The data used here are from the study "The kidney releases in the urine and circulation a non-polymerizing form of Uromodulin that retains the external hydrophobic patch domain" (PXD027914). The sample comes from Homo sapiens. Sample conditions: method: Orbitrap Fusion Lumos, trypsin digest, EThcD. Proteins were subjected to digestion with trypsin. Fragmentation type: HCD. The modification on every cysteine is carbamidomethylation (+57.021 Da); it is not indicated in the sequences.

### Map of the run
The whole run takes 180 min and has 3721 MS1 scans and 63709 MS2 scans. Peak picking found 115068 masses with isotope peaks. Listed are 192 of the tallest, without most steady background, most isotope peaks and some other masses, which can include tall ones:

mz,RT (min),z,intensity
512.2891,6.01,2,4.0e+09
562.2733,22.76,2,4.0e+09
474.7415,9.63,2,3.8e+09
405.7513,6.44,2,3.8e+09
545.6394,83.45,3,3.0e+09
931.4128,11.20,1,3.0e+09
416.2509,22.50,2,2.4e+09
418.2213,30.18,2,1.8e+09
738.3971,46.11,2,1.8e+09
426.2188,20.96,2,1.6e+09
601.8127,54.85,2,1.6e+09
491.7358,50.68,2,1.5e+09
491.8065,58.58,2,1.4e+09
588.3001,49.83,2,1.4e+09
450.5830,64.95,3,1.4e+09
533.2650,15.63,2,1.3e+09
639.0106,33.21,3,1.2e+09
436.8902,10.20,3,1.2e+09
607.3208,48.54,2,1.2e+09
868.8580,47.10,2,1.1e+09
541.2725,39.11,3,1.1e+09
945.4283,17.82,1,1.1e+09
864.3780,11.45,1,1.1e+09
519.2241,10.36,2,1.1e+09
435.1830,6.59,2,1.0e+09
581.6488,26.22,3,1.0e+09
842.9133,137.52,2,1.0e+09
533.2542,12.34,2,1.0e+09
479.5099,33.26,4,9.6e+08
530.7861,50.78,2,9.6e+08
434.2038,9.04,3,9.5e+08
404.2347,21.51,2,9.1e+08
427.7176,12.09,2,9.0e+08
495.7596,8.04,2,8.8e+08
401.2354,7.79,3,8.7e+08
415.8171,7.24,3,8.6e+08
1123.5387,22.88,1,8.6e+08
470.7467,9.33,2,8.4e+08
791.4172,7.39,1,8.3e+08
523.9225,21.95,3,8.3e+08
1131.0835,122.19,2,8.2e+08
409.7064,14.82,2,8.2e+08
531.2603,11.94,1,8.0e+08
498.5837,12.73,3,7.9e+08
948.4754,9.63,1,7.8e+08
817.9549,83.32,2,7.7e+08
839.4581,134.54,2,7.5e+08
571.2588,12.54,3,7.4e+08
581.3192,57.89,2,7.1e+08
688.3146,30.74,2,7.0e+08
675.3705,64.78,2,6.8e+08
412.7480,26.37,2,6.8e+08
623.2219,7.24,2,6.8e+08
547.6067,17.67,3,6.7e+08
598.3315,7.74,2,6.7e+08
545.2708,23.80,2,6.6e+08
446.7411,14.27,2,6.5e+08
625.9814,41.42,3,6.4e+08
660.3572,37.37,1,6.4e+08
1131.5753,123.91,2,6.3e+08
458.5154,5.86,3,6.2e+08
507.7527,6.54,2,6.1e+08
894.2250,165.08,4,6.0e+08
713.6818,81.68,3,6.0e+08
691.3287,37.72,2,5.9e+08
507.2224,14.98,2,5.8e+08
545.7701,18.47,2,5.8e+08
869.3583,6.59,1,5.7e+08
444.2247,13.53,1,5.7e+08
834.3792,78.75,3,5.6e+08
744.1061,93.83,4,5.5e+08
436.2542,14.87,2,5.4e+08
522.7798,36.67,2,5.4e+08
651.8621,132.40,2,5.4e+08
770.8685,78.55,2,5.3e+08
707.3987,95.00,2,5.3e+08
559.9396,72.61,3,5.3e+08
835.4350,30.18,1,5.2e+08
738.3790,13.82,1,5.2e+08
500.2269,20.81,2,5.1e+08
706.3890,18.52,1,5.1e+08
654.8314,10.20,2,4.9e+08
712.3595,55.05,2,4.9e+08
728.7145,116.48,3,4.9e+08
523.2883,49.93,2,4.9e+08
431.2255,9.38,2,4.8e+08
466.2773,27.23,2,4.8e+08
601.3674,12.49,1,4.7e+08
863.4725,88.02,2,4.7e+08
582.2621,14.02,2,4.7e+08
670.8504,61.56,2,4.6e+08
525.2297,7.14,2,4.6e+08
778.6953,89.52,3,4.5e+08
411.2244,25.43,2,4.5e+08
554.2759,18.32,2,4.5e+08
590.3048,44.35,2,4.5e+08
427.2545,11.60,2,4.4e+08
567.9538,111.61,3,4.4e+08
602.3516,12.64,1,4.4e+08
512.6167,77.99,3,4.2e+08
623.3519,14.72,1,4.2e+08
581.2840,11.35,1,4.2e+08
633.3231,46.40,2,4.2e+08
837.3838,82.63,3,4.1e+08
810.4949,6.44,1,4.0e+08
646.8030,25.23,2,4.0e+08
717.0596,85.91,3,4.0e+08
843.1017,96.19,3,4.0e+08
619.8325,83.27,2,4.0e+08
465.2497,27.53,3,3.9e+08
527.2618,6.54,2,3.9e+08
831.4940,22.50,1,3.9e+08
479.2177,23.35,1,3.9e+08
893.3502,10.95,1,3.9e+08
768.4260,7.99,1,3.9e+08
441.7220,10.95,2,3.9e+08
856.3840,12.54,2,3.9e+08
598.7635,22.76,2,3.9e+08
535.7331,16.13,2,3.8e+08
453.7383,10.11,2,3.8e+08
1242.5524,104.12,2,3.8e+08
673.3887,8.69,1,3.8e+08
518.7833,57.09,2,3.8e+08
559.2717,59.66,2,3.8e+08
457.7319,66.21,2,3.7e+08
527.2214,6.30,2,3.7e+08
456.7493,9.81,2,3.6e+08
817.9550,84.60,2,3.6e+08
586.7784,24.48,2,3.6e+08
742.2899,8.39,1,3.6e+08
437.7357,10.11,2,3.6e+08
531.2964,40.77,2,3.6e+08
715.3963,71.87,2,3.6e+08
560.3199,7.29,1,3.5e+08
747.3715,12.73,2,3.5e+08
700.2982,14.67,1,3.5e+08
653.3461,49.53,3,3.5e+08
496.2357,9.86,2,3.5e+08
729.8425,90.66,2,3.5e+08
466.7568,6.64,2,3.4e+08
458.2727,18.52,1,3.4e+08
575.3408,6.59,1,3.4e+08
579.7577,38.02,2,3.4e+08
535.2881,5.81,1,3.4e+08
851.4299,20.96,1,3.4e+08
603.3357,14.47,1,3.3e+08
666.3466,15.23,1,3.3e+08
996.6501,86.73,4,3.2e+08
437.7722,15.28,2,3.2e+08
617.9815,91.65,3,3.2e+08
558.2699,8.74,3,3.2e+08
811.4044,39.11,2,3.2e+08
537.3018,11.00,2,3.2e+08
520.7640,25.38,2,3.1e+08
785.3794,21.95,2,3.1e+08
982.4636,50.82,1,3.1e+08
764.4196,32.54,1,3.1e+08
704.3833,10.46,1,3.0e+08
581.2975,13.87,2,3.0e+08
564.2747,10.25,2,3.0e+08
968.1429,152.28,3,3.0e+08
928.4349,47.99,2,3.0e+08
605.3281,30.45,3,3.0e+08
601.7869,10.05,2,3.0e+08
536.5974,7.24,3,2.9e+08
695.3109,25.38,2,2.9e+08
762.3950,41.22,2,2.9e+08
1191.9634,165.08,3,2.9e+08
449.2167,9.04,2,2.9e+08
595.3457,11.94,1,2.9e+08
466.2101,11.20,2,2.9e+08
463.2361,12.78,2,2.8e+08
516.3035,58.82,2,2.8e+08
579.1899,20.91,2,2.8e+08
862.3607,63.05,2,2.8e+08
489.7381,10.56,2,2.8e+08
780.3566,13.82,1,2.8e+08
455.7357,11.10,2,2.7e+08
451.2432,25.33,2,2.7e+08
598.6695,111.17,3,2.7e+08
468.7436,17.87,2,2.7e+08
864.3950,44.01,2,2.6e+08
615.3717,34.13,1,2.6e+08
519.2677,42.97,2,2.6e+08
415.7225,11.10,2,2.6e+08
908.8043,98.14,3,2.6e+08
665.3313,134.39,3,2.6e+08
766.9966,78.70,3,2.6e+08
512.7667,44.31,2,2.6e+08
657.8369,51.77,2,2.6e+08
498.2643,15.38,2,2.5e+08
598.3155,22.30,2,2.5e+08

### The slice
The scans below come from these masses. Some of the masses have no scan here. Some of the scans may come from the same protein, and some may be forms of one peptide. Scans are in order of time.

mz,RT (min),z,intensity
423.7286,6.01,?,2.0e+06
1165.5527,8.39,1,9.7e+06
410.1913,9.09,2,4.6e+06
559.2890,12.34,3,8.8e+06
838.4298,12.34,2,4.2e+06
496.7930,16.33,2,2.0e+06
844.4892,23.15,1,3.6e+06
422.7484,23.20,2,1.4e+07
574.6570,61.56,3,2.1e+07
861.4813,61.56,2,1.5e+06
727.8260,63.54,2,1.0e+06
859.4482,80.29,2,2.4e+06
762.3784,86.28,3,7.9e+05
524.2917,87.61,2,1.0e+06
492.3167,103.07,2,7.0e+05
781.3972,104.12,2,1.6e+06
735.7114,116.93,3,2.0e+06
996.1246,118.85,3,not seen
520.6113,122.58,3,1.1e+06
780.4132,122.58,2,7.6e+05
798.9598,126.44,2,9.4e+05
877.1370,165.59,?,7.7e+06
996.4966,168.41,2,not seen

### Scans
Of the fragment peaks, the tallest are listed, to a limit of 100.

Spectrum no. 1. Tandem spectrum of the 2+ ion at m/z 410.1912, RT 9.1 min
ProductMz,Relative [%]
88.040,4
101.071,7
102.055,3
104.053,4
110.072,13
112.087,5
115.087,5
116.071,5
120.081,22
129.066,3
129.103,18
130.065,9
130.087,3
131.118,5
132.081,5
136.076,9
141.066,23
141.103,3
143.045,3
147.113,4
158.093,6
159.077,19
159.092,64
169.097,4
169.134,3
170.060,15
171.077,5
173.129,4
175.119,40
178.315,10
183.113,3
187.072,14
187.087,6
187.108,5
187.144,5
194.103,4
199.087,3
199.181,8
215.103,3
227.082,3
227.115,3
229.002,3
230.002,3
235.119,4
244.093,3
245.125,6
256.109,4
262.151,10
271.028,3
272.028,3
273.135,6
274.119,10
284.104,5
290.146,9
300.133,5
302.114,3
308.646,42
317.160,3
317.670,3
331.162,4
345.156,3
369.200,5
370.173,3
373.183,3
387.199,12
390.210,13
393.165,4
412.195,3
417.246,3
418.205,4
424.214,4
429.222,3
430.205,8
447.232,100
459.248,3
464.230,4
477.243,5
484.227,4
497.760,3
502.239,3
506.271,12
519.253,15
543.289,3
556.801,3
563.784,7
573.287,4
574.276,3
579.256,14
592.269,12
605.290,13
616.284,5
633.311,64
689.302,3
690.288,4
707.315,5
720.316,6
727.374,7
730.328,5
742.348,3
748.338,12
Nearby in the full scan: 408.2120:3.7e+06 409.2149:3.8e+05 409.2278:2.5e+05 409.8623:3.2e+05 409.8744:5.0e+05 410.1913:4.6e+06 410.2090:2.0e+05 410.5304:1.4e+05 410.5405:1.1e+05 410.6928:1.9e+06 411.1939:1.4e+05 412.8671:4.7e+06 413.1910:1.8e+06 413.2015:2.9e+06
Labelled peaks: y1 = 175.119, y2 = 262.151, y3 = 390.210, y4 = 447.232, y5 = 633.311, y5^2 = 317.160, y6 = 748.338, b2 = 187.072, y1-17 = 158.093, y2-17 = 245.125, y3-17 = 373.183, y4-18 = 429.222, y4-17 = 430.205, y5-17 = 616.284, y5-17^2 = 308.646, y6-18 = 730.328, a2 = 159.077, a3 = 345.156, DW-28 internal = 274.119, DW internal = 302.114, imm(D) = 88.040, imm(Q) = 101.071, imm(R-17) = 112.087, imm(W) = 159.092
Possible peptides: {"ADWGQSR": "confident"}
From: Collagen alpha-1(VI) chain (COL6A1, P12109)

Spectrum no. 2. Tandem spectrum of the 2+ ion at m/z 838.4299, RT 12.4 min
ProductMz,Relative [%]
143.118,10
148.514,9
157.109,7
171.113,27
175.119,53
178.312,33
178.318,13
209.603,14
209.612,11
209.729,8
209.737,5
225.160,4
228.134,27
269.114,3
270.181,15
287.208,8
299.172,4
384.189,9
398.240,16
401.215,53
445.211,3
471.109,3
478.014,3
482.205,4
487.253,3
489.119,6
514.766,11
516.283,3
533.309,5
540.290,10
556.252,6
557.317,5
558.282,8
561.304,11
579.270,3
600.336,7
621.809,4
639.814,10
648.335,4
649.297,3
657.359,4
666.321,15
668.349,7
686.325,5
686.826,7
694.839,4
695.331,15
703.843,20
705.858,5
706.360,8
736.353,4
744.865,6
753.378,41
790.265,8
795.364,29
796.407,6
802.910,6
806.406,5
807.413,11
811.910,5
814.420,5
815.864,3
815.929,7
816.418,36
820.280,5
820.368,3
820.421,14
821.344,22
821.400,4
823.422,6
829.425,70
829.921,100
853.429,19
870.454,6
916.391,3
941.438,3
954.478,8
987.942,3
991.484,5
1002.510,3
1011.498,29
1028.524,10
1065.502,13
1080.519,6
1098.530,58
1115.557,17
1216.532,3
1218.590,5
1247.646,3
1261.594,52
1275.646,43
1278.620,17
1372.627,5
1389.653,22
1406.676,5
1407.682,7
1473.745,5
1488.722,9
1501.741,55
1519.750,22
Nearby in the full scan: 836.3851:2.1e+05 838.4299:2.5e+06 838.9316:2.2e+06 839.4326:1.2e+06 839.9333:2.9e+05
Labelled peaks: y1 = 175.119, y3 = 401.215, y4 = 557.317, y7 = 870.454, y9 = 1028.524, y9^2 = 514.766, y10 = 1115.557, y10^2 = 558.282, y11 = 1278.620, y11^2 = 639.814, y12 = 1406.676, y12^2 = 703.843, y13^2 = 753.378, y14^2 = 802.910, b2 = 171.113, b3 = 270.181, b4 = 398.240, b5 = 561.304, b6 = 648.335, b8 = 806.406, b10 = 991.484, b12 = 1275.646, b14 = 1501.741, y1-18 = 157.109, y3-17 = 384.189, y4-17 = 540.290, y5-17 = 668.349, y6-17 = 796.407, y7-17 = 853.429, y8-17 = 954.478, y9-17 = 1011.498, y10-17 = 1098.530, y11-17 = 1261.594, y12-17 = 1389.653, y12-18^2 = 694.839, y12-17^2 = 695.331, y13-17 = 1488.722, y13-17^2 = 744.865, a2 = 143.118, a5 = 533.309, a12 = 1247.646, a14 = 1473.745, p-18^2 = 829.425, p-17^2 = 829.921, VQ internal = 228.134, y12 M+1 = 1407.682
Possible peptides: {"AVVQYSGTGQQRPER": "confident"}
From: Collagen alpha-1(VI) chain (COL6A1, P12109)

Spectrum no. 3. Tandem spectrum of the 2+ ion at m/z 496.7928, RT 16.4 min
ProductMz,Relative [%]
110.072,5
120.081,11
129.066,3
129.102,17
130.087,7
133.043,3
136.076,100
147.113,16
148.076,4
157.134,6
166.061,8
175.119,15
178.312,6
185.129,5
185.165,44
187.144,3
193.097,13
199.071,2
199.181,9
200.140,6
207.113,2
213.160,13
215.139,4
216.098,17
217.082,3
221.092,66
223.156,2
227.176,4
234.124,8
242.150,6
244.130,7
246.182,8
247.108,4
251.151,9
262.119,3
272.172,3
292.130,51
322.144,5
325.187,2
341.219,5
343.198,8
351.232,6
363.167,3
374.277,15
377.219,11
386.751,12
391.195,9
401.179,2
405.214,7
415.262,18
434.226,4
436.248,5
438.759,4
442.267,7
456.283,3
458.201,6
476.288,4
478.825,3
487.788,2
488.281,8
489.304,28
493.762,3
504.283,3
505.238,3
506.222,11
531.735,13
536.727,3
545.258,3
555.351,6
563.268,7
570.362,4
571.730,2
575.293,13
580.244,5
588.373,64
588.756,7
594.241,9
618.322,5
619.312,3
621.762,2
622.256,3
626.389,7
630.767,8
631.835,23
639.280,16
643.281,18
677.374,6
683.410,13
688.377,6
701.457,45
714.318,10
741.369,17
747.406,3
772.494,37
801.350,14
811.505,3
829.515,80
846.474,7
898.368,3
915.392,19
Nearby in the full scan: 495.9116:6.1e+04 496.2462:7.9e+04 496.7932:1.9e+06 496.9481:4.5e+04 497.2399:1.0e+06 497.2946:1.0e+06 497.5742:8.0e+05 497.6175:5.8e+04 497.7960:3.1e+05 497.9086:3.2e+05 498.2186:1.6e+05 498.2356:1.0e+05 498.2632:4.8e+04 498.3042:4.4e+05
Labelled peaks: y1 = 147.113, y2 = 246.182, y3 = 374.277, y4 = 489.304, y5 = 588.373, y6 = 701.457, y6^2 = 351.232, y7 = 772.494, y7^2 = 386.751, y8 = 829.515, y8^2 = 415.262, b2 = 221.092, b3 = 292.130, b4 = 405.214, b5 = 504.283, b6 = 619.312, b7 = 747.406, b8 = 846.474, y1-18 = 129.102, y1-17 = 130.087, y5-18 = 570.362, y8-18 = 811.505, a2 = 193.097, a4 = 377.219, a5 = 476.288, p-18^2 = 487.788, p-17^2 = 488.281, GA internal = 129.066, AL-28 internal = 157.134, AL internal = 185.129, LV-28 internal = 185.165, LV internal = 213.160, GAL internal = 242.150, DK internal = 244.130, GALV internal = 341.219, VDK internal = 343.198, VDKV internal = 442.267, LVDK internal = 456.283, imm(Y) = 136.076
Possible peptides: {"YGALVDKVK": "confident"}
From: Collagen alpha-1(VI) chain (COL6A1, P12109)

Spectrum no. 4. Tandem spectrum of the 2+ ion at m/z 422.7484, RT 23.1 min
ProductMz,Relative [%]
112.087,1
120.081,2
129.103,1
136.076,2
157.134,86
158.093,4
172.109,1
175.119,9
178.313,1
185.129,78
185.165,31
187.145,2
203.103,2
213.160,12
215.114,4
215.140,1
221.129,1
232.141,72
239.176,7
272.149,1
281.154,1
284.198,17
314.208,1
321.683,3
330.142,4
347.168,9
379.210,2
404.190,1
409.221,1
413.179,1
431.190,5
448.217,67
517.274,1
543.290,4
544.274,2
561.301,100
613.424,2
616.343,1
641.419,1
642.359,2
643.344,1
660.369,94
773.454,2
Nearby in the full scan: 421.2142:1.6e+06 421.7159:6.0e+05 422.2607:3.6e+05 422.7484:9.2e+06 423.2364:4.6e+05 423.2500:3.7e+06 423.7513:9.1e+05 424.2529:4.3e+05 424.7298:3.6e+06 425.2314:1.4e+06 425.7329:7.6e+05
Labelled peaks: y1 = 175.119, y2 = 232.141, y3 = 347.168, y4 = 448.217, y5 = 561.301, y5^2 = 281.154, y6 = 660.369, y7 = 773.454, b2 = 185.129, b3 = 284.198, y1-17 = 158.093, y2-17 = 215.114, y3-17 = 330.142, y4-17 = 431.190, y5-18 = 543.290, y5-17 = 544.274, y5-18^2 = 272.149, y6-18 = 642.359, y6-17 = 643.344, y6-18^2 = 321.683, a2 = 157.134, LV-28 internal = 185.165, IT-28 internal = 187.145, LV internal = 213.160, IT internal = 215.140, VIT internal = 314.208, imm(R-17) = 112.087
Possible peptides: {"ALVITDGR": "confident"}
From: Collagen alpha-1(VI) chain (COL6A1, P12109)

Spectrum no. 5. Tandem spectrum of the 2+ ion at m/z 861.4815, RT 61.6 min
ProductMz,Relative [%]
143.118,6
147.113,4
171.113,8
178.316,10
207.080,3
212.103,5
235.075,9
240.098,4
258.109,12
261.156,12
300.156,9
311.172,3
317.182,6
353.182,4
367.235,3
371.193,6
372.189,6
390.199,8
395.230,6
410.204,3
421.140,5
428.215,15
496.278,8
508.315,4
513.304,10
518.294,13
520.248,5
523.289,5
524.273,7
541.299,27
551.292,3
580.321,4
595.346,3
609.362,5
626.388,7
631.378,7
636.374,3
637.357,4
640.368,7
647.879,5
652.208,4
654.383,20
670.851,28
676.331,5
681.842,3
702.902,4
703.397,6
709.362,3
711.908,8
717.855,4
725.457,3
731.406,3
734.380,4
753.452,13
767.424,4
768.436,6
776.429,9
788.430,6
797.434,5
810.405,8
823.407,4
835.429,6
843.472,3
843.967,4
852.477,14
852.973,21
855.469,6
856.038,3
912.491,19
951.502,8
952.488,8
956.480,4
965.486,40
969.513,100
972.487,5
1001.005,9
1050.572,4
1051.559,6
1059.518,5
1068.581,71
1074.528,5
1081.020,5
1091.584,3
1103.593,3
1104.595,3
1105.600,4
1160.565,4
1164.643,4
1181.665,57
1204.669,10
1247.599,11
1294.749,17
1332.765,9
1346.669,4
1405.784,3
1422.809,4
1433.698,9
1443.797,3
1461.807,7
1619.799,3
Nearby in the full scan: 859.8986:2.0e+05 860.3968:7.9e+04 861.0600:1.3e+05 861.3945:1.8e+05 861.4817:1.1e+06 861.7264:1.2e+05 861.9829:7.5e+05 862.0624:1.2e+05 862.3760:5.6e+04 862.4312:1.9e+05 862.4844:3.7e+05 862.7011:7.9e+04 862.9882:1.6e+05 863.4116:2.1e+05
Labelled peaks: y1 = 147.113, y2 = 261.156, y3 = 390.199, y4 = 518.294, y5 = 631.378, y6 = 768.436, y7 = 855.469, y8 = 912.491, y9 = 969.513, y10 = 1068.581, y11 = 1181.665, y12 = 1294.749, y12^2 = 647.879, y13 = 1422.809, y13^2 = 711.908, y14^2 = 776.429, b2 = 171.113, b3 = 300.156, b4 = 428.215, b5 = 541.299, b6 = 654.383, b7 = 753.452, b11 = 1091.584, b12 = 1204.669, b13 = 1332.765, b14 = 1461.807, b14^2 = 731.406, b15^2 = 788.430, y3-18 = 372.189, y9-18 = 951.502, y9-17 = 952.488, y10-18 = 1050.572, y10-17 = 1051.559, y11-17 = 1164.643, y13-17 = 1405.784, y13-18^2 = 702.902, y13-17^2 = 703.397, y14-18^2 = 767.424, b4-18 = 410.204, b5-18 = 523.289, b5-17 = 524.273, b6-18 = 636.374, b6-17 = 637.357, b14-18 = 1443.797, a2 = 143.118, a5 = 513.304, a6 = 626.388, a7 = 725.457, p-18^2 = 852.477, p-17^2 = 852.973, EQ-18 internal = 240.098, EQ internal = 258.109, LEQ-18 internal = 353.182, LEQ internal = 371.193
Possible peptides: {"GLEQLLVGGSHLKENK": "confident"}
From: Collagen alpha-1(VI) chain (COL6A1, P12109)

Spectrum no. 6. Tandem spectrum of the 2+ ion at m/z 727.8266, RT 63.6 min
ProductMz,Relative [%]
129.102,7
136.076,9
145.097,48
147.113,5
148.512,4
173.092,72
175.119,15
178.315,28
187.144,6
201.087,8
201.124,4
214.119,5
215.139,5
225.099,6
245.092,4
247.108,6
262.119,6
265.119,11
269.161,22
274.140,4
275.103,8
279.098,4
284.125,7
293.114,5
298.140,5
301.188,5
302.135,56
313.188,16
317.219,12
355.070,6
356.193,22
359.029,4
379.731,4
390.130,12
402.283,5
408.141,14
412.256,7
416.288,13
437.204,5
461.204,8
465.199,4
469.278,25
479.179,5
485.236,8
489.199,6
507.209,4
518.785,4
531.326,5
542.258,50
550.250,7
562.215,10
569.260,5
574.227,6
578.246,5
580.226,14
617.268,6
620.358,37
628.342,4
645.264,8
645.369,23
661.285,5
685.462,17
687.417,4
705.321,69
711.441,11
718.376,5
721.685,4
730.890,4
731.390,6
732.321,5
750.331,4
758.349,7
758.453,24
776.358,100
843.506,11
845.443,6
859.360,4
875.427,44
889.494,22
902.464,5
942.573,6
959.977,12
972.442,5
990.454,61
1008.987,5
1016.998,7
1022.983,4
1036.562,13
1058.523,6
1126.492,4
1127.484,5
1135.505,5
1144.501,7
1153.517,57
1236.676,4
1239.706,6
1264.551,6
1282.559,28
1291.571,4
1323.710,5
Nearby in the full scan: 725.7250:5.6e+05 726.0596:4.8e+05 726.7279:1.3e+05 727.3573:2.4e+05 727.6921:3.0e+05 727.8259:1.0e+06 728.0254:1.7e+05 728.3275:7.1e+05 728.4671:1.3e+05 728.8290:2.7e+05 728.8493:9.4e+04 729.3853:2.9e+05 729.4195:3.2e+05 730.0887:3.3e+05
Labelled peaks: y2 = 269.161, y3 = 356.193, y4 = 485.236, y5 = 542.258, y6 = 705.321, y7 = 776.358, y8 = 875.427, y9 = 990.454, y10 = 1153.517, y11 = 1282.559, b2 = 173.092, b3 = 302.135, b4 = 465.199, b5 = 580.226, b7 = 750.331, y7-18 = 758.349, y9-18 = 972.442, y10-18 = 1135.505, y11-18 = 1264.551, b3-18 = 284.125, b5-18 = 562.215, b6-18 = 661.285, b7-18 = 732.321, a2 = 145.097, a3 = 274.140, a4 = 437.204, AE internal = 201.087, SH internal = 225.099, EY-28 internal = 265.119, EY-18 internal = 275.103, YD internal = 279.098, EY internal = 293.114, EYD-18 internal = 390.130, EYD internal = 408.141, AEYD internal = 479.179, EYDV internal = 507.209, imm(Y) = 136.076
Possible peptides: {"TAEYDVAYGESHL": "confident"}
From: Collagen alpha-1(VI) chain (COL6A1, P12109)

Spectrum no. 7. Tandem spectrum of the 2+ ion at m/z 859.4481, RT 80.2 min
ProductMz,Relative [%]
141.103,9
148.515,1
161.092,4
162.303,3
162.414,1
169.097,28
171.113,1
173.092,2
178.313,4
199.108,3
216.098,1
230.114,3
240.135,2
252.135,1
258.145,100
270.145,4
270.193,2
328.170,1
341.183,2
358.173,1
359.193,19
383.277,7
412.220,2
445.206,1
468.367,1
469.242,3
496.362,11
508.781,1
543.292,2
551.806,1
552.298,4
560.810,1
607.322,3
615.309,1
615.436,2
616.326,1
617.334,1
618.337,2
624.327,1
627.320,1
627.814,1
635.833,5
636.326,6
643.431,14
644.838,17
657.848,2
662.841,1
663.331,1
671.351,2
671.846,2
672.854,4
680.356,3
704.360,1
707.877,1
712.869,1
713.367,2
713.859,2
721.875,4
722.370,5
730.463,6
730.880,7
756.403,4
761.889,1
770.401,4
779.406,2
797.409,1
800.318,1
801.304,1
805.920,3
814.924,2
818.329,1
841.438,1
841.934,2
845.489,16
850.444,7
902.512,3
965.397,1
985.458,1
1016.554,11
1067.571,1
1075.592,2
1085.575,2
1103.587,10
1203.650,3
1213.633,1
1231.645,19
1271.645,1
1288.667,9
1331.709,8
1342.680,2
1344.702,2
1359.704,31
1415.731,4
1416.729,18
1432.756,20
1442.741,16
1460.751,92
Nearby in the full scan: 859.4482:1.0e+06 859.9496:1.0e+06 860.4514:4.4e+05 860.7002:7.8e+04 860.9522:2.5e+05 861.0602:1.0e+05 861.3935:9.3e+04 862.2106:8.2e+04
Labelled peaks: y2 = 161.092, y3 = 258.145, y4 = 359.193, y7 = 615.309, b2 = 270.193, b3 = 383.277, b4 = 496.362, b5 = 643.431, b6 = 730.463, b7 = 845.489, b8 = 902.512, b9 = 1016.554, b9^2 = 508.781, b10 = 1103.587, b10^2 = 552.298, b11 = 1231.645, b11^2 = 616.326, b12 = 1288.667, b12^2 = 644.838, b13 = 1359.704, b13^2 = 680.356, b14 = 1460.751, b14^2 = 730.880, b15^2 = 779.406, b16^2 = 814.924, y3-18 = 240.135, y4-18 = 341.183, y5-18 = 412.220, y6-18 = 469.242, b10-18 = 1085.575, b10-18^2 = 543.292, b11-18 = 1213.633, b11-18^2 = 607.322, b12-17 = 1271.645, b12-18^2 = 635.833, b12-17^2 = 636.326, b13-17 = 1342.680, b13-18^2 = 671.351, b13-17^2 = 671.846, b14-18 = 1442.741, b14-18^2 = 721.875, b14-17^2 = 722.370, b15-18^2 = 770.401, b16-18^2 = 805.920, a4 = 468.367, a5 = 615.436, a10 = 1075.592, a11 = 1203.650, a13 = 1331.709, a14 = 1432.756, p-18^2 = 850.444, PA-28 internal = 141.103, PA internal = 169.097, TP-28 internal = 171.113, AT internal = 173.092, TP internal = 199.108, SQ internal = 216.098, GAT internal = 230.114, ATP-18 internal = 252.135, ATP internal = 270.145, QGAT internal = 358.173
Possible peptides: {"RLLLFSDGNSQGATPAA": "confident"}
From: Collagen alpha-1(VI) chain (COL6A1, P12109)

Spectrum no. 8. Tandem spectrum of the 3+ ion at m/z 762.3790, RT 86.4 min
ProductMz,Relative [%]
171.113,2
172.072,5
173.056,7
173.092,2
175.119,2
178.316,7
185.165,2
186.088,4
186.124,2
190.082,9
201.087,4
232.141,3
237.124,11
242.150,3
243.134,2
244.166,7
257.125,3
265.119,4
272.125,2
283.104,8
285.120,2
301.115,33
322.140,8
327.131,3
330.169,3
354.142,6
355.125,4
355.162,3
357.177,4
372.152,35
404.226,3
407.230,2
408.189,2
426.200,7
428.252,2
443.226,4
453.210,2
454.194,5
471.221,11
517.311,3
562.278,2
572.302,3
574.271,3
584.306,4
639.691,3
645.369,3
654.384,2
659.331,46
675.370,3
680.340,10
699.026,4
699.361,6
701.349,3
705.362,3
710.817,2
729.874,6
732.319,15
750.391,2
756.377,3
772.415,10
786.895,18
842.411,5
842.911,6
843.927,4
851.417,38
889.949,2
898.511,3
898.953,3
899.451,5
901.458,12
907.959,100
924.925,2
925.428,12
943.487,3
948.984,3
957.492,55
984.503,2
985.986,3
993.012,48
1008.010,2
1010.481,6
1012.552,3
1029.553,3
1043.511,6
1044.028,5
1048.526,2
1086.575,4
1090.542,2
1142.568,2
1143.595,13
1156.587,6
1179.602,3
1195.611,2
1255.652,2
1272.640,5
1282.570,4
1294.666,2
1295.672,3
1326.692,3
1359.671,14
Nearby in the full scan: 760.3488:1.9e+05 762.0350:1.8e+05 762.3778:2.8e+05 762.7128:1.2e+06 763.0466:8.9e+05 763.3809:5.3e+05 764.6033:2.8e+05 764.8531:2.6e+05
Labelled peaks: y1 = 175.119, y2 = 232.141, y5 = 562.278, y6 = 659.331, y6^2 = 330.169, y7 = 772.415, y8 = 901.458, y9 = 1029.553, y10 = 1086.575, y11 = 1143.595, y11^2 = 572.302, y12 = 1272.640, y13 = 1359.671, y13^2 = 680.340, y14^2 = 729.874, y15^2 = 786.895, y16^2 = 851.417, y17^2 = 907.959, y18^2 = 957.492, y19^2 = 993.012, b2 = 173.056, b3 = 301.115, b4 = 372.152, b5 = 471.221, b6 = 584.306, y16-18^2 = 842.411, y16-17^2 = 842.911, y17-18^2 = 898.953, y17-17^2 = 899.451, y18-17^2 = 948.984, y19-17^2 = 984.503, y20-17^2 = 1048.526, b3-18 = 283.104, b4-18 = 354.142, b4-17 = 355.125, b5-18 = 453.210, b5-17 = 454.194, a5 = 443.226, p-18^3 = 756.377, AV internal = 171.113, GQ internal = 186.088, GK internal = 186.124, LE internal = 243.134, GQA internal = 257.125, LEN internal = 357.177, GKEL internal = 428.252
Possible peptides: {"DGQAVLENVSEGGKELPGCLGR": "confident"}
From: N-acylglucosamine 2-epimerase (RENBP, P51606)

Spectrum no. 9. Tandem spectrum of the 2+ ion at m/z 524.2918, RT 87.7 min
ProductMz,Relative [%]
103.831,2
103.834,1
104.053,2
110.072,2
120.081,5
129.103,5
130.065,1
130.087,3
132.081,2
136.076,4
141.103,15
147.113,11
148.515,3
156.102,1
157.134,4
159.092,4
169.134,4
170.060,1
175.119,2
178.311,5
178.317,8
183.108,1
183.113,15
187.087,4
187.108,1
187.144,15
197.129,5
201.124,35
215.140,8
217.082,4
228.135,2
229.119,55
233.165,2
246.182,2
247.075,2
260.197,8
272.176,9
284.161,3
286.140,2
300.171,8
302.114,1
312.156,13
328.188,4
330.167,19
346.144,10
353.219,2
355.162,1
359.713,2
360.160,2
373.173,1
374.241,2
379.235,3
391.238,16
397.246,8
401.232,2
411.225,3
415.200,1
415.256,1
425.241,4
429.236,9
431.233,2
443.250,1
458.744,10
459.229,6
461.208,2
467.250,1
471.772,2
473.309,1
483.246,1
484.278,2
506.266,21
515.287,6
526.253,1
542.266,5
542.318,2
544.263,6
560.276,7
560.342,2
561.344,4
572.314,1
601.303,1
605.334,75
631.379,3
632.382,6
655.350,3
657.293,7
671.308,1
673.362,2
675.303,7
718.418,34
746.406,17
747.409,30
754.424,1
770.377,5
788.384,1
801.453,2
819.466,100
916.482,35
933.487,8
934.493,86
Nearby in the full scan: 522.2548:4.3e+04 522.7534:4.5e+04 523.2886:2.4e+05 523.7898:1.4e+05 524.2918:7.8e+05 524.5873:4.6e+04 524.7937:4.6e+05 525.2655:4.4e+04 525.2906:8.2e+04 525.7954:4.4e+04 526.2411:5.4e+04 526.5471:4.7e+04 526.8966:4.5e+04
Labelled peaks: y1 = 147.113, y2 = 260.197, y3 = 391.238, y4 = 506.266, y5 = 605.334, y6 = 718.418, y6^2 = 359.713, y7 = 819.466, y8 = 934.493, b2 = 229.119, b3 = 330.167, b4 = 443.250, b5 = 542.318, b7 = 788.384, y1-18 = 129.103, y1-17 = 130.087, y7-18 = 801.453, y7-18^2 = 401.232, y8-18 = 916.482, y8-18^2 = 458.744, b3-18 = 312.156, b4-18 = 425.241, b7-18 = 770.377, a2 = 201.124, a4 = 415.256, p-18^2 = 515.287, TI-28 internal = 187.144, TI-18 internal = 197.129, TI internal = 215.140, DT internal = 217.082, DM internal = 247.075, IVD internal = 328.188, VDM internal = 346.144, DMI internal = 360.160, DTIV internal = 429.236, IVDM internal = 459.229, imm(M) = 104.053
Possible peptides: {"IDTIVDMIK": "confident"}
From: Collagen alpha-1(VI) chain (COL6A1, P12109)

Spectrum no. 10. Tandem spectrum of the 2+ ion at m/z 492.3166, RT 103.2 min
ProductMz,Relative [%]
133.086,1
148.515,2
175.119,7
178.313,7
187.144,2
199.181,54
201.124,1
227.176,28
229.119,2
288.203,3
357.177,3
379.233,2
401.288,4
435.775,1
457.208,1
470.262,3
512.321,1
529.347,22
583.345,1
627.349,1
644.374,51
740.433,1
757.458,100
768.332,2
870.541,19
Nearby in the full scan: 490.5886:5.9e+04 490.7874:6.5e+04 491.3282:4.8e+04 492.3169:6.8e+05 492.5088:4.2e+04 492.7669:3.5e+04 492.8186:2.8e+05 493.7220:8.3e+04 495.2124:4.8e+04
Labelled peaks: y1 = 175.119, y2 = 288.203, y3 = 401.288, y4 = 529.347, y5 = 644.374, y6 = 757.458, y6^2 = 379.233, y7 = 870.541, y7^2 = 435.775, b2 = 227.176, b5 = 583.345, y4-17 = 512.321, y5-17 = 627.349, y6-17 = 740.433, a2 = 199.181, ID-28 internal = 201.124, ID internal = 229.119, IDQ internal = 357.177, LIDQ internal = 470.262
Possible peptides: {"LLIDQLIR": "confident"}
From: Thyrotropin-releasing hormone-degrading ectoenzyme (TRHDE, Q9UKU6)

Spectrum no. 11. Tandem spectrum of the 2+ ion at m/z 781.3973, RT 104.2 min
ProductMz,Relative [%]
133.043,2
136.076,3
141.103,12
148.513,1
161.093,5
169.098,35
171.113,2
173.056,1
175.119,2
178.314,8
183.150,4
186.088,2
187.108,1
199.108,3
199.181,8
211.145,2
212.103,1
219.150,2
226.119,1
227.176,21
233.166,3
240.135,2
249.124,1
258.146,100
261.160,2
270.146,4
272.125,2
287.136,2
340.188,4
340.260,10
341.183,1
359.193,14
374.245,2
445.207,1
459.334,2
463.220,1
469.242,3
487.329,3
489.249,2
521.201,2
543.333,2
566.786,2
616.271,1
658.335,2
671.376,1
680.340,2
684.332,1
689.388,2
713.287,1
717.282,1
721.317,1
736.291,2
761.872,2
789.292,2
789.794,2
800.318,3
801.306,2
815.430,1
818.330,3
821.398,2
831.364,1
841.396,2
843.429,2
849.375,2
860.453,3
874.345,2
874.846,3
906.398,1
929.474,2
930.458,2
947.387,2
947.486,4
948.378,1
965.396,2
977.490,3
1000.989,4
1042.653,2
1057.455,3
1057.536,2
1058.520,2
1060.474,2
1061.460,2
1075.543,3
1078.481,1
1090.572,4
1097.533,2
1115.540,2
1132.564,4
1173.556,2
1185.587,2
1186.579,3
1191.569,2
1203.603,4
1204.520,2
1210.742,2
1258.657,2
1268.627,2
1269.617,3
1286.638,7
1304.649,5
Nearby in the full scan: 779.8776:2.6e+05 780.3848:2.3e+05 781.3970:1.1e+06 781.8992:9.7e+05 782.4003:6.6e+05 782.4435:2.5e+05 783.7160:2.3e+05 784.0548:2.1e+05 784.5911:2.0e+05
Against scan 7, the neutral mass is about 156.10 Da lighter. Recurring here: scan 7's y2, y3 and y4. Moved by the same mass: that scan's b3 to 227.176 (b2 here), b4 to 340.260 (b3 here), b5 to 487.329 (b4 here), b7 to 689.388 (b6 here), b9 to 860.453 (b8 here).
Labelled peaks: y2 = 161.093, y3 = 258.146, y4 = 359.193, b2 = 227.176, b3 = 340.260, b4 = 487.329, b6 = 689.388, b8 = 860.453, b9 = 947.486, b10 = 1075.543, b11 = 1132.564, b12 = 1203.603, b13 = 1304.649, y3-18 = 240.135, y4-18 = 341.183, y6-18 = 469.242, y8-18 = 684.332, y12-18 = 1057.455, y13-18 = 1204.520, b6-18 = 671.376, b8-17 = 843.429, b9-18 = 929.474, b9-17 = 930.458, b10-18 = 1057.536, b10-17 = 1058.520, b11-17 = 1115.540, b12-18 = 1185.587, b12-17 = 1186.579, b13-18 = 1286.638, a2 = 199.181, a4 = 459.334, PA-28 internal = 141.103, PA internal = 169.098, TP-28 internal = 171.113, DG internal = 173.056, QG internal = 186.088, TP internal = 199.108, LF-28 internal = 233.166, LF internal = 261.160, ATP internal = 270.146, LLF internal = 374.245, LFSD internal = 463.220
Possible peptides: {"LLLFSDGNSQGATPAA": "confident"}
From: Collagen alpha-1(VI) chain (COL6A1, P12109)

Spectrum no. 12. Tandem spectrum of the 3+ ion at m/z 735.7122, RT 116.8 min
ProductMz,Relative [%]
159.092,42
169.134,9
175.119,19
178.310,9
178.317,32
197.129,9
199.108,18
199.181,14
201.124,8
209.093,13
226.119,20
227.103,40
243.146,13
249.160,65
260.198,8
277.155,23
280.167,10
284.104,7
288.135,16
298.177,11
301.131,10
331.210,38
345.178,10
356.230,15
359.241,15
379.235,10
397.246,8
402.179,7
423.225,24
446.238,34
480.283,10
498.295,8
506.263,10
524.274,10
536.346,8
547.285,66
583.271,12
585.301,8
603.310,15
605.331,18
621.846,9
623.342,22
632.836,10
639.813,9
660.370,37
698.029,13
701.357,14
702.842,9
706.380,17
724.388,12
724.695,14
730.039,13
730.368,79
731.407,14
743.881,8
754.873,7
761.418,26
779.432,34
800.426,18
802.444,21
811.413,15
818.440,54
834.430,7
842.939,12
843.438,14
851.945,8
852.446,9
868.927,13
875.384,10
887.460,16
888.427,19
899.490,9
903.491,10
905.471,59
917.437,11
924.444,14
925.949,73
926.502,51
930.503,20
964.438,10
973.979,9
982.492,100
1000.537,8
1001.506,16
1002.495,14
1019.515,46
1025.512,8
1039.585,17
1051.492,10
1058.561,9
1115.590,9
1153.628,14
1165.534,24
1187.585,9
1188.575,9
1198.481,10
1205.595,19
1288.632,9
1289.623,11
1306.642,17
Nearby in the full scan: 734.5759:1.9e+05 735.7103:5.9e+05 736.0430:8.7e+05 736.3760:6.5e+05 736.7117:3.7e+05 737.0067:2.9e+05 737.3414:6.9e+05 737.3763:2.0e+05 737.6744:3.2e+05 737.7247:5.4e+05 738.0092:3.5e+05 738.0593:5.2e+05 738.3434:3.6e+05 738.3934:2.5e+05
Labelled peaks: y2 = 260.198, y4 = 536.346, y6 = 779.432, y7 = 926.502, y8 = 1039.585, y9 = 1153.628, b7 = 888.427, b8 = 1051.492, b9 = 1165.534, b9^2 = 583.271, b10^2 = 639.813, y6-18 = 761.418, a2 = 199.181
Possible peptides: {"LLDRM[+15.9949]ENYNIFNEYILK via the M+1 peak": "leaning"}
From: Thyrotropin-releasing hormone-degrading ectoenzyme (TRHDE, Q9UKU6), if the peptide is right

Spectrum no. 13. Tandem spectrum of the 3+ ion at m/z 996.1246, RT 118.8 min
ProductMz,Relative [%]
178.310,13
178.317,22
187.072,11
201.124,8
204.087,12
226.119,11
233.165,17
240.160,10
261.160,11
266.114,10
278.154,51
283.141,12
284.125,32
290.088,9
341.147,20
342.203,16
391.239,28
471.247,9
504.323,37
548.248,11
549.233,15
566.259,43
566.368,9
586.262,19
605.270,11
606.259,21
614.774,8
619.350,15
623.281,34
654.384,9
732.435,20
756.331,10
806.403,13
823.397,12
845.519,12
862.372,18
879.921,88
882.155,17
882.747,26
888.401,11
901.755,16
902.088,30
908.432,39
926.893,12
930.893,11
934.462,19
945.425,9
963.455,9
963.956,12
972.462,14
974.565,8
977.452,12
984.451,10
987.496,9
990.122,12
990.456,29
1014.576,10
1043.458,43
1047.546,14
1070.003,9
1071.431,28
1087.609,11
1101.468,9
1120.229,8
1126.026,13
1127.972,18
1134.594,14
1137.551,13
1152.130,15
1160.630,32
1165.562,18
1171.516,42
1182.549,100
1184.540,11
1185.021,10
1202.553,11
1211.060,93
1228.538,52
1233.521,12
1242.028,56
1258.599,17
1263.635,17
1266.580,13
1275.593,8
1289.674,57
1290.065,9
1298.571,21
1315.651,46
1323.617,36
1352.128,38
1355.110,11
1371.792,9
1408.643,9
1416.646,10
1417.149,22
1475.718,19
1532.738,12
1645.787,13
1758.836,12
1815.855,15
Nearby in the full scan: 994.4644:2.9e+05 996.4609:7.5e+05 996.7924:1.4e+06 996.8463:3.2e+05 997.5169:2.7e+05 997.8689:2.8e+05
Labelled peaks: y2 = 278.154, y3 = 391.239, y4 = 504.323, y5 = 619.350, y6 = 732.435, y7 = 845.519, y8 = 974.565, y9 = 1134.594, y10 = 1263.635, y12 = 1475.718, y13 = 1532.738, y14 = 1645.787, y14^2 = 823.397, y15 = 1758.836, y15^2 = 879.921, y16 = 1815.855, y16^2 = 908.432, y17^2 = 972.462, y20^2 = 1126.026, y21^2 = 1182.549, y22^2 = 1211.060, y24^2 = 1323.617, y25^2 = 1352.128, y25^3 = 901.755, y26^2 = 1416.646, b3 = 284.125, b4 = 341.147, b6 = 566.259, b7 = 623.281, b11 = 1043.458, b12 = 1171.516, b12^2 = 586.262, b13 = 1228.538, b13^2 = 614.774, b16^2 = 756.331, b18^2 = 862.372, b19^2 = 926.893, b21^2 = 1071.431, b22^2 = 1127.972, b24^2 = 1242.028, b25^2 = 1298.571, b26^2 = 1355.110, y17-18^2 = 963.455, y17-17^2 = 963.956, y22-17^2 = 1202.553, y23-17^2 = 1266.580, b3-18 = 266.114, b6-18 = 548.248, b6-17 = 549.233, b7-18 = 605.270, b7-17 = 606.259, b24-17^2 = 1233.521, b25-17^2 = 1290.065, p-18^3 = 990.122, p-17^3 = 990.456, EG internal = 187.072, PQ internal = 226.119, GPQ internal = 283.141, ILD internal = 342.203, EILD internal = 471.247, y25^3 M+1 = 902.088, y26^2 M+1 = 1417.149
Possible peptides: {"GPEGPQGP[+15.9949]P[+15.9949]GHQGP[+15.9949]P[+15.9949]GPDECEILDIIMK": "leaning"}
From: Collagen alpha-1(VI) chain (COL6A1, P12109), if the peptide is right

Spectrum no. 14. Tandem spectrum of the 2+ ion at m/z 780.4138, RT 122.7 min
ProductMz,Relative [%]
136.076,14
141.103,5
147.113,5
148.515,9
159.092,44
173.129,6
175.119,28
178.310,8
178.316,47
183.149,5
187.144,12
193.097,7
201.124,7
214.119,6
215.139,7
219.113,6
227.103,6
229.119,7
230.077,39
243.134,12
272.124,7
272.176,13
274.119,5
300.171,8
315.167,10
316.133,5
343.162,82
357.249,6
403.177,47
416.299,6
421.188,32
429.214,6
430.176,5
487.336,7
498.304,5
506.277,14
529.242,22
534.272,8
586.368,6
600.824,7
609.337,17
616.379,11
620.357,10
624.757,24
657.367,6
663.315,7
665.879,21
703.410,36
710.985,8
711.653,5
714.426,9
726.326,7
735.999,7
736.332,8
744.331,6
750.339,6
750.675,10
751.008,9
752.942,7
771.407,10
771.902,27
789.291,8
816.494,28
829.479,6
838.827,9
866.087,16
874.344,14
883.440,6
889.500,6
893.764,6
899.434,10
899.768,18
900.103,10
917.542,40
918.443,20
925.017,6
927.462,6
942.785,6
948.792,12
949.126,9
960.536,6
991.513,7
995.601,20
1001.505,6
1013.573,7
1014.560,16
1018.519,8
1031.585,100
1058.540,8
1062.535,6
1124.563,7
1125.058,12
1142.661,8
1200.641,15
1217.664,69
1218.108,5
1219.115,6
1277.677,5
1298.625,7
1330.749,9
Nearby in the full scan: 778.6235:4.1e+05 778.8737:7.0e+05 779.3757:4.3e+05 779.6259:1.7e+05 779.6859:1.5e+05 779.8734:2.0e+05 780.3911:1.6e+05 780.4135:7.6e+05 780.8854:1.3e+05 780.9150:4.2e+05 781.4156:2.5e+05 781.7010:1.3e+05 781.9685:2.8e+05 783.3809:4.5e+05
Labelled peaks: y1 = 175.119, y3 = 416.299, y4 = 487.336, y5 = 616.379, y6 = 703.410, y7 = 816.494, y8 = 917.542, y9 = 1031.585, y10 = 1217.664, y10^2 = 609.337, y11 = 1330.749, y11^2 = 665.879, b2 = 230.077, b3 = 343.162, b4 = 529.242, b6 = 744.331, y9-18 = 1013.573, y9-17 = 1014.560, y10-17 = 1200.641, y10-17^2 = 600.824, y11-17^2 = 657.367, b6-18 = 726.326, a3 = 315.167, p-18^2 = 771.407, p-17^2 = 771.902, LS-28 internal = 173.129, TL-28 internal = 187.144, LS internal = 201.124, TL internal = 215.139, DL internal = 229.119, LW-28 internal = 272.176, LW internal = 300.171, imm(W) = 159.092
Possible peptides: {"NDLWNTLSEALKR": "confident"}
From: Thyrotropin-releasing hormone-degrading ectoenzyme (TRHDE, Q9UKU6)

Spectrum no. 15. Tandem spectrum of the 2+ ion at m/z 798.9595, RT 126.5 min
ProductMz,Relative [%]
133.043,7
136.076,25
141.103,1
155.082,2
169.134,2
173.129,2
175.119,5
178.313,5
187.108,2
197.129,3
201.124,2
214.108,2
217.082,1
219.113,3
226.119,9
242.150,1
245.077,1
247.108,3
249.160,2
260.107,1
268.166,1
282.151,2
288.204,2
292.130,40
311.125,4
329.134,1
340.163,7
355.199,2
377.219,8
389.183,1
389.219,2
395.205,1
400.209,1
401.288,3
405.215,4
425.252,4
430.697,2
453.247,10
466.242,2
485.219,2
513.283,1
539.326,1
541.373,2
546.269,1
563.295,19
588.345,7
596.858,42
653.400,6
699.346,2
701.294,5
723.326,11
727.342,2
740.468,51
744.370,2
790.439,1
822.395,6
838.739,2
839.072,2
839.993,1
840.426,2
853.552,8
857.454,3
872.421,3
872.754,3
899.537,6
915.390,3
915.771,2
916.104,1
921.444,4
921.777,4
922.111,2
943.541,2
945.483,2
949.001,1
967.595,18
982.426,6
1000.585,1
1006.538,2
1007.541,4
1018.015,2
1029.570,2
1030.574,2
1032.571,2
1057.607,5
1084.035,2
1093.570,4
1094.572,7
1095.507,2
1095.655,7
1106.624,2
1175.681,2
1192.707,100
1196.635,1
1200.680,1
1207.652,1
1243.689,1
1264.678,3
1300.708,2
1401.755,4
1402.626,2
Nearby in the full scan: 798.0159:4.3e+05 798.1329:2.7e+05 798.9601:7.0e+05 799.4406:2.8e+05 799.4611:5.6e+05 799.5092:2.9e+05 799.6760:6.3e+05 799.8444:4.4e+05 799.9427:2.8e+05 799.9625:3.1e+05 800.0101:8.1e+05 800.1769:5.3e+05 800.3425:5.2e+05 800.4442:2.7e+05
Labelled peaks: y1 = 175.119, y2 = 288.204, y3 = 401.288, y6 = 740.468, y7 = 853.552, y8 = 967.595, y9 = 1095.655, y10 = 1192.707, y10^2 = 596.858, y11^2 = 653.400, b3 = 292.130, b4 = 405.215, b7 = 744.370, b8 = 857.454, b11 = 1196.635, y9-18^2 = 539.326, y10-17 = 1175.681, y10-17^2 = 588.345, b7-17 = 727.342, b8-17 = 840.426, a4 = 377.219, PQ internal = 226.119, PQN internal = 340.163, LPQN internal = 453.247, imm(Y) = 136.076
Possible peptides: {"AGYLPQNIPLEIIR": "confident"}
From: Thyrotropin-releasing hormone-degrading ectoenzyme (TRHDE, Q9UKU6)

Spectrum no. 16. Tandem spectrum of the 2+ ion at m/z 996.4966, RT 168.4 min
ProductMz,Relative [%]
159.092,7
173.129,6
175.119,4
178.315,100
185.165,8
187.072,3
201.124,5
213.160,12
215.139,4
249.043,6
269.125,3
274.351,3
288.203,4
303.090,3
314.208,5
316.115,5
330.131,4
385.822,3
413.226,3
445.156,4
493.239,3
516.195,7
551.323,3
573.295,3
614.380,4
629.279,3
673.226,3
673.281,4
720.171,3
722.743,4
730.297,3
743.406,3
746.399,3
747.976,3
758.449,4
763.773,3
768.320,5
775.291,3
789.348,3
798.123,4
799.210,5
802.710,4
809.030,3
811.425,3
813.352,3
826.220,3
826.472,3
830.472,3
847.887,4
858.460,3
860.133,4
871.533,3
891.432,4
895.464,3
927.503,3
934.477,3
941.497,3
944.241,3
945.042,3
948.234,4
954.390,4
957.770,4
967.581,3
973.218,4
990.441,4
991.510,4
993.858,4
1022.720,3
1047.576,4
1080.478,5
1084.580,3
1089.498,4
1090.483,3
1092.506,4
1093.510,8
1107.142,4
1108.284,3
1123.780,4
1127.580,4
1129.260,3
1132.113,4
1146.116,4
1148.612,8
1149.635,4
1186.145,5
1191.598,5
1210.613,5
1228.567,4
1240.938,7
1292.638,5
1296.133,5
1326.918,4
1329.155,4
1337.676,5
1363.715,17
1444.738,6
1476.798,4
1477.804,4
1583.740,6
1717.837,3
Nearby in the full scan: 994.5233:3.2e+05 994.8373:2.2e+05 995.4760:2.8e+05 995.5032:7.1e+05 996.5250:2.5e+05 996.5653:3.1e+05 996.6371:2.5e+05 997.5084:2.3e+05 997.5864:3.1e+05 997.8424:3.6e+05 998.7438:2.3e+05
Labelled peaks: y9 = 1047.576, y12 = 1363.715, y13 = 1476.798, b2 = 187.072, b3 = 316.115, b4 = 445.156, b5 = 516.195, b6 = 629.279, b15-18 = 1583.740, y13 M+1 = 1477.804
Possible peptides: {"DAEEAISQTIDTIVDMIK": "fairly confident"}
From: Collagen alpha-1(VI) chain (COL6A1, P12109)

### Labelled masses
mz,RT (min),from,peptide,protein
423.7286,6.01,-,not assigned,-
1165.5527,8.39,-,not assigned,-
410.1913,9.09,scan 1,ADWGQSR,COL6A1
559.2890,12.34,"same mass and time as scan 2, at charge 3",AVVQYSGTGQQRPER,COL6A1
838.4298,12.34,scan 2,AVVQYSGTGQQRPER,COL6A1
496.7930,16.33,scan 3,YGALVDKVK,COL6A1
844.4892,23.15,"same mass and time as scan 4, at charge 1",ALVITDGR,COL6A1
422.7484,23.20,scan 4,ALVITDGR,COL6A1
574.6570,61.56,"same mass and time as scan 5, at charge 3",GLEQLLVGGSHLKENK,COL6A1
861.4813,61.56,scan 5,GLEQLLVGGSHLKENK,COL6A1
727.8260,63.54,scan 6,TAEYDVAYGESHL,COL6A1
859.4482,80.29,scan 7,RLLLFSDGNSQGATPAA,COL6A1
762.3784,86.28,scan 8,DGQAVLENVSEGGKELPGCLGR,RENBP
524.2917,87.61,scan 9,IDTIVDMIK,COL6A1
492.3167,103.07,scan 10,LLIDQLIR,TRHDE
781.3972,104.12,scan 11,LLLFSDGNSQGATPAA,COL6A1
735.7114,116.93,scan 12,LLDRM[+15.9949]ENYNIFNEYILK via the M+1 peak (uncertain),"TRHDE, if the peptide is right"
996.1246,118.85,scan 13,GPEGPQGP[+15.9949]P[+15.9949]GHQGP[+15.9949]P[+15.9949]GPDECEILDIIMK (uncertain),"COL6A1, if the peptide is right"
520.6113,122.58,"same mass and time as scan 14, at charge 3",NDLWNTLSEALKR,TRHDE
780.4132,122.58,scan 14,NDLWNTLSEALKR,TRHDE
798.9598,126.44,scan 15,AGYLPQNIPLEIIR,TRHDE
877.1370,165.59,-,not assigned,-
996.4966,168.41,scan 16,DAEEAISQTIDTIVDMIK,COL6A1

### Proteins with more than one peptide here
- Scans 1, 2, 3, 4, 5, 6, 7, 9, 11 and 16: 10 peptides of Collagen alpha-1(VI) chain (COL6A1, P12109). These scans cover residues 55-63, 136-151, 216-240, 724-731, 874-888, 938-954 and 991-1003 of its 1028 residues. Scan 13 may belong here too.
- Scans 10, 14 and 15: 3 peptides of Thyrotropin-releasing hormone-degrading ectoenzyme (TRHDE, Q9UKU6). These scans cover residues 610-622, 745-752 and 775-788 of its 1069 residues. Scan 12 may belong here too.